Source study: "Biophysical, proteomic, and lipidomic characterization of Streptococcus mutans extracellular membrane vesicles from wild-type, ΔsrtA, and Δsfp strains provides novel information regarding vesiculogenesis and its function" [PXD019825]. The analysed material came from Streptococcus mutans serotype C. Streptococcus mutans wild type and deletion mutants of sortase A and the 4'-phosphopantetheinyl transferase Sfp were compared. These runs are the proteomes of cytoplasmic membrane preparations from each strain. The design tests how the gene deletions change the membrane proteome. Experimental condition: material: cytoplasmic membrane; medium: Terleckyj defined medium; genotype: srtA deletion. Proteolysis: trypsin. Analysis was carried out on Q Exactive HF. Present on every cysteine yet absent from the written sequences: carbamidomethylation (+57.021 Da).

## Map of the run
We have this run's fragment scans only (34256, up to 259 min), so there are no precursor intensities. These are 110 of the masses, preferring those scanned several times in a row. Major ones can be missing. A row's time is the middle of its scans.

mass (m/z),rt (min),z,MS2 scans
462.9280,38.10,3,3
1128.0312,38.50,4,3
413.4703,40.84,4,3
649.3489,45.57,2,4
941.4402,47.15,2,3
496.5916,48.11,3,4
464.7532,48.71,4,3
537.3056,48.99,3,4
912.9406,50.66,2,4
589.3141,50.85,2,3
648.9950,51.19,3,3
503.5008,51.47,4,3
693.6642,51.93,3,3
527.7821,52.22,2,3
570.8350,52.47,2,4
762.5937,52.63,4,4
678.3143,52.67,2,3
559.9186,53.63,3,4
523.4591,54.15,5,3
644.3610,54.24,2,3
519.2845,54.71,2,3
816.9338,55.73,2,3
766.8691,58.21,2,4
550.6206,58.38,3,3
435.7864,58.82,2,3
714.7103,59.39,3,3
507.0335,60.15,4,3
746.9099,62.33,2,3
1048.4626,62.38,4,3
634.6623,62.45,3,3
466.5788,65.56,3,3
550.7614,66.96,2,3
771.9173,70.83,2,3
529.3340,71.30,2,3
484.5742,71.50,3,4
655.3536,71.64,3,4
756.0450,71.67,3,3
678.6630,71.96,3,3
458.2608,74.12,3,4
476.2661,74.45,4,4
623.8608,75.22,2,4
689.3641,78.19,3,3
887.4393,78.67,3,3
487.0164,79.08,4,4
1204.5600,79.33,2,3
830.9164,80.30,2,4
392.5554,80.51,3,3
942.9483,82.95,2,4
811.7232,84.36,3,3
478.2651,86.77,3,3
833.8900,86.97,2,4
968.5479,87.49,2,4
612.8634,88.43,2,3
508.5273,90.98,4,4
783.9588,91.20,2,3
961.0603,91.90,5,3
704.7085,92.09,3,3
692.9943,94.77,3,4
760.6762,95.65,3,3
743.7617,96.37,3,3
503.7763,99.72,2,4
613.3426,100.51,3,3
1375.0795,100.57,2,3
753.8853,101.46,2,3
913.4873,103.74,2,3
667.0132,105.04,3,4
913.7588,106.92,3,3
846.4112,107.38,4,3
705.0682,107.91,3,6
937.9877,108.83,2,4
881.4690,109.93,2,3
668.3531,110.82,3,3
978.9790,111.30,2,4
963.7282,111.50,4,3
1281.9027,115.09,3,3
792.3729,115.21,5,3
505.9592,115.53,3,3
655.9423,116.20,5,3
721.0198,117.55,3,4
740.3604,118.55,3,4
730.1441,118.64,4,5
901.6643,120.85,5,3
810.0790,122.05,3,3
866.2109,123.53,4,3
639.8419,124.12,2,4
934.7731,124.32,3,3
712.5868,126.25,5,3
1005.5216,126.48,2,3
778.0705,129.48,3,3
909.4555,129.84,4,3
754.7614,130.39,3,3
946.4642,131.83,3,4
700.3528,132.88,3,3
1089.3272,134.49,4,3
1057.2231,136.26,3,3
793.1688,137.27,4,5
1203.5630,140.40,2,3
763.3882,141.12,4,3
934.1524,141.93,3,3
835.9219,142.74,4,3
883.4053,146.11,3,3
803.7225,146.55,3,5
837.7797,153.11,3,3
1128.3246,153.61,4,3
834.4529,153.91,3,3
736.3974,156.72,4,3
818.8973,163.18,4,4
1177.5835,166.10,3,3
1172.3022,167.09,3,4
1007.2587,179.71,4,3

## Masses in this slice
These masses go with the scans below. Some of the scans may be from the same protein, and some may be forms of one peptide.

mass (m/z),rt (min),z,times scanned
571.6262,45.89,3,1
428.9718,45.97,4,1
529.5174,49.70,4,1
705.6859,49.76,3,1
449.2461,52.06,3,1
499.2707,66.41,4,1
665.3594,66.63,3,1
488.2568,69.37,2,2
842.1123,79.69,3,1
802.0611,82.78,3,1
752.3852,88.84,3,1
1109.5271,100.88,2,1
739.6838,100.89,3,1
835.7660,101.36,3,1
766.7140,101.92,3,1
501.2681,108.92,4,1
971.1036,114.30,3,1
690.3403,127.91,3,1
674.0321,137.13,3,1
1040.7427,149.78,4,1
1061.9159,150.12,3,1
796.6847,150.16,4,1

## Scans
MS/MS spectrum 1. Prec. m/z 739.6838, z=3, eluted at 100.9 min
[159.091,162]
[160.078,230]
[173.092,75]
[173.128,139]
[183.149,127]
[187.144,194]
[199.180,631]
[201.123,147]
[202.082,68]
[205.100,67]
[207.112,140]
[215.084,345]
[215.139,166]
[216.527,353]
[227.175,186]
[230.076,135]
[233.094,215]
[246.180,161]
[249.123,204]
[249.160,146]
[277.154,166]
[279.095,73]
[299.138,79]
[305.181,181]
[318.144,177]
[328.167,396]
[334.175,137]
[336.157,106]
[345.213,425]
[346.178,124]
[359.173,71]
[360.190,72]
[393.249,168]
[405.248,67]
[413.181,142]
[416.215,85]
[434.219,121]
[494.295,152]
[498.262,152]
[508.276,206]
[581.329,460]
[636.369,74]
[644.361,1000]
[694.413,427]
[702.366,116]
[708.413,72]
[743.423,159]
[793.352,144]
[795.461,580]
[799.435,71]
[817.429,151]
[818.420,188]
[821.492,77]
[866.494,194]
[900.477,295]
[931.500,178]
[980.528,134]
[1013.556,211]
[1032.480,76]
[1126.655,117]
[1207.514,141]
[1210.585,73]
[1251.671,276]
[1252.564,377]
Annotated peaks: y2 246.180, y3 393.249, y4 494.295, y5 581.329, y6 694.413, y7 795.461, y8 866.494, y9 980.528, y11 1210.585, b2 233.094, b3 346.178, b2-H2O 215.084, b3-H2O 328.167, a2 205.100, int YTA-H2O 318.144, int YTA 336.157
ID: MTLYYTAYDDNATISTFVK (prob. 99%)
From: Alpha-galactosidase (aga, P27756)
Probable co-eluting peptide: LGYVSLEFAQQSNDDYLLTYKYPTK (4+, m/z 739.87): b3 334.175, y3 345.213, y4 508.276, y5 636.369, y6 799.435, y7 900.477, y8 1013.556

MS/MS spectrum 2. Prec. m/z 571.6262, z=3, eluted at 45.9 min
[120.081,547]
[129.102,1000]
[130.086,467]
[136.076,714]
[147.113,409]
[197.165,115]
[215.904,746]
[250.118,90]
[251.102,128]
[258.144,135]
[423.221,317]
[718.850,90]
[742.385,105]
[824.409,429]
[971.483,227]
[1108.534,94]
Annotated peaks: y1 147.113, y3 423.221, y7 824.409, y8 971.483, y9 1108.534, b6 742.385, y1-H2O 129.102, y1-NH3 130.086, y2-H2O 258.144, imm. F 120.081, imm. Y 136.076
ID: KIEAYHFSNTVFEK (prob. 90%)
From: Alpha-galactosidase (aga, P27756)

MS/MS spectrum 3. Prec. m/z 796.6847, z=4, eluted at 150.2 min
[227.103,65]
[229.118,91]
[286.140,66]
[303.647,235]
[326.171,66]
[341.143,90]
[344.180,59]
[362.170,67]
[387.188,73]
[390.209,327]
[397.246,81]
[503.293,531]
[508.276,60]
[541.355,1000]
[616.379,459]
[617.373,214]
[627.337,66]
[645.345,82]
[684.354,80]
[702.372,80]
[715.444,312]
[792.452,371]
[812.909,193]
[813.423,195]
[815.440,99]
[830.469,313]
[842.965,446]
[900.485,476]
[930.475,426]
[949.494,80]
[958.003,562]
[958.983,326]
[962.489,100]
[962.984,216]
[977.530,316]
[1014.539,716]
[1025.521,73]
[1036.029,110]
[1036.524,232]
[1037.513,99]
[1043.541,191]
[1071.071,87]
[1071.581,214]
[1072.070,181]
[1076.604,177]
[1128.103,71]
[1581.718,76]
Annotated peaks: y4 541.355, y14++ 792.452, y15++ 842.965, y16++ 900.485, y17++ 958.003, y18++ 1014.539, y19++ 1071.071, b3 344.180, b6 645.345, b7 702.372, b8 815.440, b9 930.475, y17-NH3++ 949.494, b3-H2O 326.171, b6-H2O 627.337, b7-H2O 684.354, int PE 227.103, int ID 229.118, int GID 286.140, int TGID 387.188, y19++ iso1 1071.581
ID: TLESLTGIDIIIDDTPEVVVLSGFDPIRR (prob. 90%)
From: Ribonuclease Y (rny, Q8DVK7)

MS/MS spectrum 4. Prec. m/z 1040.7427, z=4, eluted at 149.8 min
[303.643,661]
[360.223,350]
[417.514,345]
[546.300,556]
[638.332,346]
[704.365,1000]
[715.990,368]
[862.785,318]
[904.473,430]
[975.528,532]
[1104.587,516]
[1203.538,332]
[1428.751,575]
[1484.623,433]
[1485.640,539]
Annotated peaks: y3 360.223, y4 546.300, y6 704.365, y8 904.473, y9 975.528, y10 1104.587, y13 1428.751, b12 1484.623
ID: VFVDYLNNCTEEVILDDQGWGDFPVQEASLSAWVNK at M+2 (prob. 55%)
From: Alpha-amylase (IGS65_000785, A0AAX1K3C9), if the peptide is right

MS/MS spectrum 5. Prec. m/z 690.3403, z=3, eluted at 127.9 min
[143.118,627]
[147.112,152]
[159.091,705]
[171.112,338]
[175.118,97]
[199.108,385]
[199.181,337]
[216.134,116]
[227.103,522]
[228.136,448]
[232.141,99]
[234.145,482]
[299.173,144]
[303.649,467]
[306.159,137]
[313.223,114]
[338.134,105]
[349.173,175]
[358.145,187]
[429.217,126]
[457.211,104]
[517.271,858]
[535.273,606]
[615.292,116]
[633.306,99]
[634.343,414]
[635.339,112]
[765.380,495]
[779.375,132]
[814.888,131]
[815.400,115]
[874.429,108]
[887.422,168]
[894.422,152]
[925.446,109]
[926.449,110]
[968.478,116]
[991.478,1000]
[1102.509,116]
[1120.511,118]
Annotated peaks: y1 147.112, y2 234.145, y3 349.173, y5 535.273, y6 634.343, y7 765.380, y8 894.422, y9 991.478, y10 1120.511, b2 171.112, b3 299.173, y2-H2O 216.134, y5-H2O 517.271, y10-H2O 1102.509, b4-NH3 429.217, a2 143.118, int EP-CO 199.108, int EP 227.103, int PEM 358.145, int PEMV 457.211, imm. W 159.091
ID: GLQFGLWFEPEMVSVDSK (prob. 99%)
From: Alpha-galactosidase (aga, P27756)

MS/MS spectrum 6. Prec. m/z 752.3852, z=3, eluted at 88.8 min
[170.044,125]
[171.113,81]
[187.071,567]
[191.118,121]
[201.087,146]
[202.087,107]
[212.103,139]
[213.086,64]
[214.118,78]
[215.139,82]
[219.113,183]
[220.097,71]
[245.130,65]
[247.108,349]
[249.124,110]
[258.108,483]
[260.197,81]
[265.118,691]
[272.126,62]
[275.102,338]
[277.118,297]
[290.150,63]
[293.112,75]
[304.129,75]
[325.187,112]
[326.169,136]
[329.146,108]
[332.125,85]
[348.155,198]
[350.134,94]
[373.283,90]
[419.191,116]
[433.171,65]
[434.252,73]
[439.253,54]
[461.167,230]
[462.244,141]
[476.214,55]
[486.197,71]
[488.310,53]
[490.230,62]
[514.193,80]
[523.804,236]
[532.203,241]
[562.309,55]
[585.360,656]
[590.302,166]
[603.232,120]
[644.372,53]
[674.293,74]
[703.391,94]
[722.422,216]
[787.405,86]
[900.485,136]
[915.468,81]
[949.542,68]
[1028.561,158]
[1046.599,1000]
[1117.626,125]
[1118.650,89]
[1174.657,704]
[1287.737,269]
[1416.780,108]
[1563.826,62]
Annotated peaks: y2 260.197, y3 373.283, y4 488.310, y5 585.360, y6 722.422, y8 949.542, y9 1046.599, y9++ 523.804, y10 1117.626, y11 1174.657, y12 1287.737, y12++ 644.372, y13 1416.780, y14 1563.826, b2 293.112, b3 350.134, b2-H2O 275.102, b3-H2O 332.125, b4-H2O 461.167, b5-H2O 532.203, b6-H2O 603.232, a2 265.118, int IG 171.113, int GE 187.071, int AF-CO 191.118, int EA 201.087, int PN 212.103, int PD 213.086, int AAA 214.118, int AF 219.113, int FE-CO 249.124, int GEA 258.108, int EAA 272.126, int FE 277.118, int AAF 290.150, int PNL 325.187, int PDL 326.169, int GEAA 329.146, int AFE 348.155, int AAFE 419.191, int PDLI 439.253, int PNLH 462.244
ID: EYGEAAAFEIGAPNLHPDLIK (prob. 99%)
From: Ribonuclease Y (rny, Q8DVK7)

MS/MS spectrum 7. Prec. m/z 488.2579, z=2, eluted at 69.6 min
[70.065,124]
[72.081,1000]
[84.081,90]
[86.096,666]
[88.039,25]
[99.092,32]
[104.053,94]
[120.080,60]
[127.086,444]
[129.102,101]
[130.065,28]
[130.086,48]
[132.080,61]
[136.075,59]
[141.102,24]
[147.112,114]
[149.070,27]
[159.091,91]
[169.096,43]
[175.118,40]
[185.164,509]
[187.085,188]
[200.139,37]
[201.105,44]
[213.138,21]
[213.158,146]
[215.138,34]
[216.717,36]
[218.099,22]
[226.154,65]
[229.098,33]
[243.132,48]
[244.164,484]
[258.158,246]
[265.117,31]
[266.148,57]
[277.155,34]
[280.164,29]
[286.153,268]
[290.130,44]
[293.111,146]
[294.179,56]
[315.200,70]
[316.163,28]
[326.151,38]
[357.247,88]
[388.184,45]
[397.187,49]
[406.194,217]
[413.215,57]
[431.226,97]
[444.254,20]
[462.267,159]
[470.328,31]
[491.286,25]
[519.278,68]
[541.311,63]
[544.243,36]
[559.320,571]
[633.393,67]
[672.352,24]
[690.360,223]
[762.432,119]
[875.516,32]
Annotated peaks: y1 147.112, y2 294.179, y4 462.267, y5 559.320, y5++ 280.164, y6 690.360, b2 286.153, y1-H2O 129.102, y1-NH3 130.086, y2-NH3 277.155, y4-H2O 444.254, a2 258.158, int PPA 266.148, int PAF 316.163, int MPP 326.151, int MPPA 397.187, int PPAF 413.215, imm. P 70.065, imm. V 72.081, imm. K-NH3 84.081, imm. M 104.053, imm. F 120.080, imm. W 159.091
ID: VWMPPAFK (prob. 99%)
From: Alpha-amylase (IGS65_000785, A0AAX1K3C9)
Probable co-eluting peptide: VLEYLLPK (2+, m/z 487.80): b2 213.158, y2 244.164, y3 357.247, y4 470.328, y5 633.393, y6 762.432, y7 875.516

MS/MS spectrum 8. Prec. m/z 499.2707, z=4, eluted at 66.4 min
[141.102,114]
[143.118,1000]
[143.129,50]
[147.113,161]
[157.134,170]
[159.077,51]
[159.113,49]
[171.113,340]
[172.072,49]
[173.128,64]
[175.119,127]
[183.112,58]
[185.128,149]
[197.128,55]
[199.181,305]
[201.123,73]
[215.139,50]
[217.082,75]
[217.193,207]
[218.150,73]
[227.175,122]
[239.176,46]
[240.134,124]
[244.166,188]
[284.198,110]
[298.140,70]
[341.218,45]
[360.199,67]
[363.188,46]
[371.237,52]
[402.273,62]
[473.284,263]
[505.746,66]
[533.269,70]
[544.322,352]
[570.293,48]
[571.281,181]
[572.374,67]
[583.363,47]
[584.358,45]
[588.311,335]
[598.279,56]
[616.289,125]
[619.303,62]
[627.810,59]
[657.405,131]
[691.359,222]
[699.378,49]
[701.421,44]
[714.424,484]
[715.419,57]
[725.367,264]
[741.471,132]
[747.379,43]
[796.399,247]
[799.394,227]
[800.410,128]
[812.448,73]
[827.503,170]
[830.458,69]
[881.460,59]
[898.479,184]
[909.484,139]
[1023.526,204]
Annotated peaks: y1 175.119, y3 360.199, y4 473.284, y5 588.311, y6 725.367, y6++ 363.188, y7 796.399, y8 909.484, y9 1023.526, y12++ 691.359, y14++ 799.394, y14+++ 533.269, b2 171.113, b3 284.198, y5-H2O 570.293, y5-NH3 571.281, y13-NH3++ 747.379, a2 143.118, int LA-CO 157.134, int LS-CO 173.128, int LS-H2O 183.112, int LA 185.128, int II-CO 199.181, int LS 201.123, int SE 217.082, int II 227.175
ID: GIILSETEKNLAHDIANR (prob. 99%)
From: Ribonuclease Y (rny, Q8DVK7)

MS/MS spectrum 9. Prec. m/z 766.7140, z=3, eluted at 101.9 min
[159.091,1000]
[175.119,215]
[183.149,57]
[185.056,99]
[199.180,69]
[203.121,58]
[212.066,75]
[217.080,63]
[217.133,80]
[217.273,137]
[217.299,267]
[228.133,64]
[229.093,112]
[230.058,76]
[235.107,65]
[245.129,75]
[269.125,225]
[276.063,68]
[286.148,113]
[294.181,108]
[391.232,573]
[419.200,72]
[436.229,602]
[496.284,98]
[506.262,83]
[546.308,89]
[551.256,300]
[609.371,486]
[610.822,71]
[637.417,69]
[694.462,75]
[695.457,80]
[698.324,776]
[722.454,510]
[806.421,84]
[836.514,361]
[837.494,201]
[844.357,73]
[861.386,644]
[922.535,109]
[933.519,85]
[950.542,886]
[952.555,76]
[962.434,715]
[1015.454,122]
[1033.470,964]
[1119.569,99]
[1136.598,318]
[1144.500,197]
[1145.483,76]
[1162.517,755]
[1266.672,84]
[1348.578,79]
Annotated peaks: y1 175.119, y3 436.229, y4 551.256, y5 698.324, y6 861.386, y7 962.434, y8 1033.470, y9 1162.517, y10 1348.578, b2 286.148, b4 496.284, b5 609.371, b6 722.454, b8 950.542, y3-NH3 419.200, y6-NH3 844.357, y8-H2O 1015.454, y9-H2O 1144.500, y9-NH3 1145.483, b2-NH3 269.125, b8-NH3 933.519, a6 694.462, int IN 228.133, int NN 229.093, imm. W 159.091
ID: ERPILINNWEATYFDFNR (prob. 99%)
From: Alpha-galactosidase (aga, P27756)

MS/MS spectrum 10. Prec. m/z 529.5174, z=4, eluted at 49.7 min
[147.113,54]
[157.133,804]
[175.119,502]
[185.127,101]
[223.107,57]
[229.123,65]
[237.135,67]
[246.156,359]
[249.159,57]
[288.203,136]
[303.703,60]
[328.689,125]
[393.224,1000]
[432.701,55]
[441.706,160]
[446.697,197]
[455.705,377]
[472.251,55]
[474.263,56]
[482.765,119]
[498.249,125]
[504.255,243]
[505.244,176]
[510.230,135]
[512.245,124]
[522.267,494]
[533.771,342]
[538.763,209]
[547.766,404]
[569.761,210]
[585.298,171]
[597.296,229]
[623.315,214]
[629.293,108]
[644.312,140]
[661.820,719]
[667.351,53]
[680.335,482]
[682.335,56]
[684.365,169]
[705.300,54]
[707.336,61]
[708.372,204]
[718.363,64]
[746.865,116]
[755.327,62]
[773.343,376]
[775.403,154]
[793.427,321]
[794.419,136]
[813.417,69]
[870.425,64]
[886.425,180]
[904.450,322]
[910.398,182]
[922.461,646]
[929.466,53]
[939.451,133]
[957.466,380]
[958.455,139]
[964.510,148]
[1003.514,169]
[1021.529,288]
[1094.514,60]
Annotated peaks: y1 175.119, y2 246.156, y3 393.224, y4 522.267, y5 623.315, y6 680.335, y7 793.427, y8 922.461, y9 1021.529, y17+++ 644.312, b2 185.127, b5 585.298, b6 684.365, b7 813.417, b8 870.425, b9 957.466, b10 1094.514, b10++ 547.766, b11++ 597.296, b12++ 661.820, b13++ 718.363, b14++ 746.865, b14+++ 498.249, y4-H2O 504.255, y4-NH3 505.244, y7-H2O 775.403, y8-H2O 904.450, y9-H2O 1003.514, y13-H2O++ 707.336, b9-H2O 939.451, b10-H2O++ 538.763, a2 157.133, a9 929.466, int HV 237.135
ID: AIDREVEGSHVEIGTEFAR (prob. 99%)
From: Ribonuclease Y (rny, Q8DVK7)

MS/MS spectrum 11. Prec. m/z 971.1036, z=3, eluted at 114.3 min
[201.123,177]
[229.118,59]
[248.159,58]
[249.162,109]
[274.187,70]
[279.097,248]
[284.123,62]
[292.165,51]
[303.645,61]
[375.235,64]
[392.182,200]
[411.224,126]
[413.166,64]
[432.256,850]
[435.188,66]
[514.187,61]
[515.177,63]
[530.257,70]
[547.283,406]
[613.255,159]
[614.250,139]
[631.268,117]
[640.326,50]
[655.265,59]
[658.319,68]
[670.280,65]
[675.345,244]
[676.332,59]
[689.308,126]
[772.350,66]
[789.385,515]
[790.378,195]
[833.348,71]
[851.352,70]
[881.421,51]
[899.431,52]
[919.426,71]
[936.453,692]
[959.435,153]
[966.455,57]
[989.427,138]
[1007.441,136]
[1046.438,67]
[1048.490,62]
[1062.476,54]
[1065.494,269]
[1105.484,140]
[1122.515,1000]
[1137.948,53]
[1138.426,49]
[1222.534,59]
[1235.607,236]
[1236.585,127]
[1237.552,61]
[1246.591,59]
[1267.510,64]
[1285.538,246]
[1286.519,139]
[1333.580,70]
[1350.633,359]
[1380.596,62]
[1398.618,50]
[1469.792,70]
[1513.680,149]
Annotated peaks: y2 274.187, y3 375.235, y4 432.256, y5 547.283, y6 675.345, y7 789.385, y8 936.453, y9 1065.494, y10 1122.515, y11 1235.607, y12 1350.633, y13 1513.680, b7 631.268, b9 851.352, b11 1007.441, b13 1285.538, b14 1398.618, y5-NH3 530.257, y6-NH3 658.319, y8-NH3 919.426, y10-NH3 1105.484, b6-H2O 514.187, b6-NH3 515.177, b7-H2O 613.255, b8-H2O 670.280, b9-H2O 833.348, b11-H2O 989.427, b14-H2O 1380.596, int TV 201.123, int DL 229.118, int YD 279.097, int YDL 392.182, int DVGY 435.188
ID: GTGSNDVGYGVYDLYDLGEFNQN[Deamidated]GTVR (prob. 99%)
From: Alpha-amylase (IGS65_000785, A0AAX1K3C9)

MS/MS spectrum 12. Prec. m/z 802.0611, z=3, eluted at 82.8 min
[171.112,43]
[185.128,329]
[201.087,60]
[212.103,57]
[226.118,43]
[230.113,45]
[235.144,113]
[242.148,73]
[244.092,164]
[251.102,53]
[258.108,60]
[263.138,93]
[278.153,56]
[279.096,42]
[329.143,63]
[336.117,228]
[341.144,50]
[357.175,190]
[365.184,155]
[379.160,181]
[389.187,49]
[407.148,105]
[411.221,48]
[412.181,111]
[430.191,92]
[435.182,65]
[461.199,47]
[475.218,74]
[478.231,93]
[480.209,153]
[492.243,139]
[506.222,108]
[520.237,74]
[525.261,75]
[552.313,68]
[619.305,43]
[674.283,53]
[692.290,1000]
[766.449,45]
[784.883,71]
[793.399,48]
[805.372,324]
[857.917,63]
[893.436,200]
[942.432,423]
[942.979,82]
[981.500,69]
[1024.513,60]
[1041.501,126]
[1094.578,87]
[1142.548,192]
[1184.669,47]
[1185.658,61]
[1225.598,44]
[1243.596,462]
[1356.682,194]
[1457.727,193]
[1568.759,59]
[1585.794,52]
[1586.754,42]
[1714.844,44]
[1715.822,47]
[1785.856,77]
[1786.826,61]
Annotated peaks: y2 278.153, y3 365.184, y4 480.209, y6 692.290, y7 805.372, y8 942.432, y9 1041.501, y10 1142.548, y11 1243.596, y12 1356.682, y13 1457.727, y14 1585.794, y14++ 793.399, y15 1714.844, y15++ 857.917, y16 1785.856, y16++ 893.436, y17++ 942.979, y18++ 1024.513, b2 185.128, b3 242.148, b4 357.175, b5 520.237, b6 619.305, y6-H2O 674.283, y11-H2O 1225.598, y14-NH3 1568.759, y14-NH3++ 784.883, a5 492.243, int VA 171.112, int AE 201.087, int QT-H2O 212.103, int QT 230.113, int YV-CO 235.144, int AGD 244.092, int DY-CO 251.102, int EQ 258.108, int YV 263.138, int DY 279.096, int AEQ 329.143, int GDY 336.117, int AEQT 430.191
ID: LAGDYVAEQTITTVHLPDDSMK (prob. 99%)
From: Ribonuclease Y (rny, Q8DVK7)

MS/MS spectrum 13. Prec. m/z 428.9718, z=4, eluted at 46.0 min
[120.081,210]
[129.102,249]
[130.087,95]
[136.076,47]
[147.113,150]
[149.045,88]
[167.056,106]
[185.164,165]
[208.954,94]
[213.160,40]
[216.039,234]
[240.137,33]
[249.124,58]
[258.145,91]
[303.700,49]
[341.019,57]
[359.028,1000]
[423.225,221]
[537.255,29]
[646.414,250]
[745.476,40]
Annotated peaks: y1 147.113, y3 423.225, y1-H2O 129.102, y1-NH3 130.087, y2-H2O 258.145, b9-NH3++ 537.255, imm. F 120.081, imm. Y 136.076
ID: KIEAYHFSNTVFEK (prob. 60%)
From: Alpha-galactosidase (aga, P27756), if the peptide is right

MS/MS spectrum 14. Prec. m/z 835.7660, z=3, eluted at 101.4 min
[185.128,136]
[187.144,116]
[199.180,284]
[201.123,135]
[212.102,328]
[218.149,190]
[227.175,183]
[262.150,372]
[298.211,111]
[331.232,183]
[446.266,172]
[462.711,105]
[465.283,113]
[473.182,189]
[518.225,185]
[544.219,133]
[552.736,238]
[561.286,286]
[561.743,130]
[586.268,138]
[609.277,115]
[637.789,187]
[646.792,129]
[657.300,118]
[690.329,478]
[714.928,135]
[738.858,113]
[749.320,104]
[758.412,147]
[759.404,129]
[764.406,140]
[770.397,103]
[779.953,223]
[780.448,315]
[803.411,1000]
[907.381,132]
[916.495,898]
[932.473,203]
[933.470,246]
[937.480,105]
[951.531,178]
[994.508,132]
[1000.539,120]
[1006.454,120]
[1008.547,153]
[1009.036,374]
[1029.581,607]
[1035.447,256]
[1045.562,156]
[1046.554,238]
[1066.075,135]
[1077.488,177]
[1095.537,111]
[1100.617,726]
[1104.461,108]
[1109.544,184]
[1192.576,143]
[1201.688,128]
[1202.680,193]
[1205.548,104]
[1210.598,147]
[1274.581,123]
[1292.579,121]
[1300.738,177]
Annotated peaks: y2 218.149, y3 331.232, y5 561.286, y6 690.329, y7 803.411, y8 916.495, y9 1029.581, y10 1100.617, y12 1300.738, b10 1006.454, b11 1077.488, b12 1205.548, b13 1292.579, b13++ 646.792, b15++ 738.858, y2-NH3 201.123, b13-H2O 1274.581, b13-H2O++ 637.789, int LA 185.128, int LI-CO 199.180, int PN 212.102, int LI 227.175, int LAL 298.211
ID: GLPNPHSSESAQSLALILEDDLAK (prob. 99%)
From: Alpha-galactosidase (aga, P27756)

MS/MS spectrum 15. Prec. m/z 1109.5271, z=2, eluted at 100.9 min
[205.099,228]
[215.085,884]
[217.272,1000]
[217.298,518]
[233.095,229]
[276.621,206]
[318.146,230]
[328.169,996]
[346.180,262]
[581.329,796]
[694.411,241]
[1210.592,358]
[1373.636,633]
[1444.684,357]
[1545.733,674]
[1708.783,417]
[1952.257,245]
Annotated peaks: y5 581.329, y6 694.411, y11 1210.592, y12 1373.636, y13 1444.684, y14 1545.733, y15 1708.783, b2 233.095, b3 346.180, b2-H2O 215.085, b3-H2O 328.169, a2 205.099
ID: MTLYYTAYDDNATISTFVK at M+1 (prob. 99%)
From: Alpha-galactosidase (aga, P27756)

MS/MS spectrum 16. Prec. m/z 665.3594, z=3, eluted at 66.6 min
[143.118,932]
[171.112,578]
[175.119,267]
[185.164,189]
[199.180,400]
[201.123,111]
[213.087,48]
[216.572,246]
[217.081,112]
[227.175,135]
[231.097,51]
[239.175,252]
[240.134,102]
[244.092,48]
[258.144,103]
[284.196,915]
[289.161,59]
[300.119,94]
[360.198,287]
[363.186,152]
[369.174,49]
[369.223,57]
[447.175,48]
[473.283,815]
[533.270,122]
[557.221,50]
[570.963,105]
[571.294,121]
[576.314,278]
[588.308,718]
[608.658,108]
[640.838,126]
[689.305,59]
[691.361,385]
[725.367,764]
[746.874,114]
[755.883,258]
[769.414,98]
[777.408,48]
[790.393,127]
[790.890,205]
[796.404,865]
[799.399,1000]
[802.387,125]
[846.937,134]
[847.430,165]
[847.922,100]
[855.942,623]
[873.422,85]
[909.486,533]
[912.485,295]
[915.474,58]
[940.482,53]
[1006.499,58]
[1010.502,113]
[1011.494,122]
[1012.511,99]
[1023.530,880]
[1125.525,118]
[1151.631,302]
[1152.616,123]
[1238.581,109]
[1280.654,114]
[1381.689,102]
Same neutral mass as scan 8, at another charge and at about the same time. The peaks in common include that scan's y5, y6, y6++, y7, y8, y9, y12++ and y14++.
Annotated peaks: y1 175.119, y2 289.161, y3 360.198, y4 473.283, y5 588.308, y6 725.367, y6++ 363.186, y7 796.404, y8 909.486, y9 1023.530, y10 1151.631, y10++ 576.314, y11++ 640.838, y12++ 691.361, y13++ 755.883, y14++ 799.399, y15++ 855.942, y15+++ 570.963, y16++ 912.485, y16+++ 608.658, b2 171.112, b3 284.196, y9-NH3 1006.499, y13-H2O++ 746.874, y14-H2O++ 790.393, y14-NH3++ 790.890, y15-H2O++ 846.937, y15-NH3++ 847.430, a2 143.118, int II-CO 199.180, int LS 201.123, int ET-H2O 213.087, int SE 217.081, int II 227.175, int ET 231.097, int EK-H2O 240.134, int EK 258.144, y15+++ iso1 571.294
ID: GIILSETEKNLAHDIANR (prob. 99%)
From: Ribonuclease Y (rny, Q8DVK7)

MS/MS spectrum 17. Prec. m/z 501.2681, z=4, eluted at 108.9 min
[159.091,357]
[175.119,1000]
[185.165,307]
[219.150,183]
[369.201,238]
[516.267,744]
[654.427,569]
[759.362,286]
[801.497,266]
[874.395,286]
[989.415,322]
Annotated peaks: y1 175.119, y3 369.201, y4 516.267, y6 759.362, y7 874.395, y8 989.415, b6 654.427, b7 801.497, imm. W 159.091
ID: KLGIELFVLDDGWFGHR (prob. 99%)
From: Alpha-galactosidase (aga, P27756)

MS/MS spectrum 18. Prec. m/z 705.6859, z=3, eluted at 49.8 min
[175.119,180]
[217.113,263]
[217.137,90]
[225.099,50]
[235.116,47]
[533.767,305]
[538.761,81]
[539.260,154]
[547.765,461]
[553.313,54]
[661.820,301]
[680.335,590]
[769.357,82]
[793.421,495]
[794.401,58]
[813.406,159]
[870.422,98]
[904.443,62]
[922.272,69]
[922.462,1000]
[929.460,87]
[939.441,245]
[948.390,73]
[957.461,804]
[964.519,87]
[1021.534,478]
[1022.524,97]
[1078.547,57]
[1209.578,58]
Same neutral mass as scan 10, at another charge and at about the same time. Recurring here: scan 10's b9, b10++, b12++, y1, y6, y7, y8 and y9.
Annotated peaks: y1 175.119, y6 680.335, y7 793.421, y8 922.462, y9 1021.534, b7 813.406, b8 870.422, b9 957.461, b10++ 547.765, b12++ 661.820, y8-H2O 904.443, b9-H2O 939.441, b10-H2O++ 538.761, int SH 225.099
ID: AIDREVEGSHVEIGTEFAR (prob. 99%)
From: Ribonuclease Y (rny, Q8DVK7)

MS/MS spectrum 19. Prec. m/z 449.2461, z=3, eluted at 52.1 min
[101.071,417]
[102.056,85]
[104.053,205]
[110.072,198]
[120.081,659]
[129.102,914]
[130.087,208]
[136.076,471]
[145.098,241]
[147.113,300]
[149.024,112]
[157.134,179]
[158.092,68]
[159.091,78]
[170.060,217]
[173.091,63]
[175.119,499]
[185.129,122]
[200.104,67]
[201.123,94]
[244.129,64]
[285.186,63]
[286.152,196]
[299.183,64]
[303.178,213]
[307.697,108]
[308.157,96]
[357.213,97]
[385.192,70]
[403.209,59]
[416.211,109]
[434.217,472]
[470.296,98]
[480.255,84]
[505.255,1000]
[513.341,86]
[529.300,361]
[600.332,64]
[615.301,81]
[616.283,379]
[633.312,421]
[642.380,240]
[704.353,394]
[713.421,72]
Annotated peaks: y1 175.119, y2 303.178, y3 434.217, y4 505.255, y5 633.312, y6 704.353, b2 173.091, b4 416.211, b5 529.300, b6 642.380, b7 713.421, b7++ 357.213, y1-NH3 158.092, y2-NH3 286.152, y5-NH3 616.283, a2 145.098, int LA-CO 157.134, int LA 185.129, int AQ 200.104, int KD 244.129, int KDLL 470.296, imm. Q 101.071, imm. M 104.053
ID: TAKDLLAQAMQR (prob. 99%)
From: Ribonuclease Y (rny, Q8DVK7)

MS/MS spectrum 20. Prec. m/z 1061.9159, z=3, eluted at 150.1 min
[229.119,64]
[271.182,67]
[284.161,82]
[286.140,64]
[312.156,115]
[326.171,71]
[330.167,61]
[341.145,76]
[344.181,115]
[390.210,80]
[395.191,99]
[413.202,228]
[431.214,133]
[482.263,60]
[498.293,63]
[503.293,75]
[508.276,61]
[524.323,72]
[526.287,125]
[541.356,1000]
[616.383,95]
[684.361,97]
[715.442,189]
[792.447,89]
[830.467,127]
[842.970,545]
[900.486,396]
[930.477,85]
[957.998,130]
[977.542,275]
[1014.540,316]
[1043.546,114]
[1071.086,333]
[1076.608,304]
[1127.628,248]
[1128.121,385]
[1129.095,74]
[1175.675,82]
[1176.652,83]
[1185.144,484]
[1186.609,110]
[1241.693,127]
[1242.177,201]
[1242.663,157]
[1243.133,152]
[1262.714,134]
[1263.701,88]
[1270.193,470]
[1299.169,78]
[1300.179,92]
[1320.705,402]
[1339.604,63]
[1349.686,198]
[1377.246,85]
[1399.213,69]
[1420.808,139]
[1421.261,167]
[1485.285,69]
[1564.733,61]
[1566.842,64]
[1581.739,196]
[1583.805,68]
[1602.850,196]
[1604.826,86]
The same neutral mass as scan 3, in a different charge state and at about the same time. Shared peaks include that scan's b9, y4, y14++, y15++, y16++, y17++, y18++ and y19++.
Annotated peaks: y4 541.356, y4++ 271.182, y14++ 792.447, y15++ 842.970, y16++ 900.486, y17++ 957.998, y18++ 1014.540, y19++ 1071.086, y20++ 1127.628, y21++ 1185.144, y22++ 1241.693, y23++ 1270.193, y24++ 1320.705, y25++ 1377.246, y27++ 1485.285, b3 344.181, b4 431.214, b9 930.477, b10 1043.546, y4-NH3 524.323, y14-NH3 1566.842, b3-H2O 326.171, b4-H2O 413.202, b5-H2O 526.287, b7-H2O 684.361, int ID 229.119, int GID 286.140, int LES-H2O 312.156, int LES 330.167, y20++ iso1 1128.121
ID: TLESLTGIDIIIDDTPEVVVLSGFDPIRR (prob. 90%)
From: Ribonuclease Y (rny, Q8DVK7)

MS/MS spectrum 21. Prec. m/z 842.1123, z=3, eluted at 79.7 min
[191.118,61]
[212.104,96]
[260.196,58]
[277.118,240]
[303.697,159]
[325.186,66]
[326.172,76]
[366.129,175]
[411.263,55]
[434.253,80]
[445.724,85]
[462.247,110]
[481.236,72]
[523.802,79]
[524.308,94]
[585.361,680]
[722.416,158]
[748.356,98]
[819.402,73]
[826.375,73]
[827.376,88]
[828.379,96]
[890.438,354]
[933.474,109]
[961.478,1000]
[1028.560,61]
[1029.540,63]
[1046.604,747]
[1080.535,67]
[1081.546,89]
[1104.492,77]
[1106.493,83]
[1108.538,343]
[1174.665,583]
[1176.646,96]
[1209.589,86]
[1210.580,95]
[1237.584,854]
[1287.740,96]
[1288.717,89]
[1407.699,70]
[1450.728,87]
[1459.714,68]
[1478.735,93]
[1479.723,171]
Relative to scan 6, this peptide measures about 269.18 Da heavier. The peaks in common include scan 6's y2, y5, y6, y9, y9++, y11 and y12.
Annotated peaks: y2 260.196, y5 585.361, y6 722.416, y9 1046.604, y9++ 523.802, y11 1174.665, y12 1287.740, b6 748.356, b7 819.402, b8 890.438, b8++ 445.724, b9 961.478, b9++ 481.236, b10 1108.538, b11 1237.584, b13 1407.699, b14 1478.735, b3-H2O++ 191.118, a9 933.474, a11 1209.589, a14 1450.728, int PN 212.104, int FE 277.118, int PNL 325.186, int PDL 326.172, int PNLH 462.247, y9++ iso1 524.308
ID: IREYGEAAAFEIGAPNLHPDLIK (prob. 99%)
From: Ribonuclease Y (rny, Q8DVK7)

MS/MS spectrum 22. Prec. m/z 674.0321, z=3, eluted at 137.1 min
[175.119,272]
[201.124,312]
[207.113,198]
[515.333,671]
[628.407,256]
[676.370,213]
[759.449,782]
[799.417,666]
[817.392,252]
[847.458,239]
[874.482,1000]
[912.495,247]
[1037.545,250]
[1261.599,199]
Annotated peaks: y1 175.119, y4 515.333, y5 628.407, y6 759.449, y7 874.482, y8 1037.545, b7 799.417, b8 912.495
ID: KELAELDLAYDMLNLLR (prob. 99%)
From: 8-oxo-dGTP diphosphatase (IGS65_004055, A0AAX1K4J2)

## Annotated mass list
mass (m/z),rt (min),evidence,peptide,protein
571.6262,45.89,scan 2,KIEAYHFSNTVFEK,aga
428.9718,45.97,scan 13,KIEAYHFSNTVFEK (uncertain),"aga, if the peptide is right"
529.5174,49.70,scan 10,AIDREVEGSHVEIGTEFAR,rny
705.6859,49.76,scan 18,AIDREVEGSHVEIGTEFAR,rny
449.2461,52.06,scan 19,TAKDLLAQAMQR,rny
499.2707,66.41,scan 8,GIILSETEKNLAHDIANR,rny
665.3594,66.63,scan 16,GIILSETEKNLAHDIANR,rny
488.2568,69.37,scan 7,VWMPPAFK,Alpha-amylase (A0AAX1K3C9)
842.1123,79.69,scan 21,IREYGEAAAFEIGAPNLHPDLIK,rny
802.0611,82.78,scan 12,LAGDYVAEQTITTVHLPDDSMK,rny
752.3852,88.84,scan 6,EYGEAAAFEIGAPNLHPDLIK,rny
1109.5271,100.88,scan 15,MTLYYTAYDDNATISTFVK at M+1,aga
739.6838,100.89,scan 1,MTLYYTAYDDNATISTFVK,aga
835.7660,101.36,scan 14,GLPNPHSSESAQSLALILEDDLAK,aga
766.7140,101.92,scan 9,ERPILINNWEATYFDFNR,aga
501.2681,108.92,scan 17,KLGIELFVLDDGWFGHR,aga
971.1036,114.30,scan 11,GTGSNDVGYGVYDLYDLGEFNQN[Deamidated]GTVR,Alpha-amylase (A0AAX1K3C9)
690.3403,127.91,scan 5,GLQFGLWFEPEMVSVDSK,aga
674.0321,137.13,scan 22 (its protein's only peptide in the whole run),KELAELDLAYDMLNLLR,8-oxo-dGTP diphosphatase (A0AAX1K4J2) (rests on one peptide)
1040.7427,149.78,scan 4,VFVDYLNNCTEEVILDDQGWGDFPVQEASLSAWVNK at M+2 (uncertain),"Alpha-amylase (A0AAX1K3C9), if the peptide is right"
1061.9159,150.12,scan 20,TLESLTGIDIIIDDTPEVVVLSGFDPIRR,rny
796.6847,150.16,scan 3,TLESLTGIDIIIDDTPEVVVLSGFDPIRR,rny

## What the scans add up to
- Scans 1, 2, 5, 9, 14, 15 and 17: 6 peptides of Alpha-galactosidase (aga, P27756). These scans cover residues 36-49, 114-137, 140-158, 322-339, 351-367 and 399-416 of its 720 residues. Scan 13 may belong here too.
- Scans 3, 6, 8, 10, 12, 16, 18, 19, 20 and 21: 7 peptides of Ribonuclease Y (rny, Q8DVK7). These scans cover residues 172-189, 204-237, 250-278, 314-336 and 388-406 of its 535 residues.
- Scans 7 and 11: 2 peptides of Alpha-amylase (IGS65_000785, A0AAX1K3C9). These scans cover residues 39-73 of its 486 residues. Scan 4 may belong here too.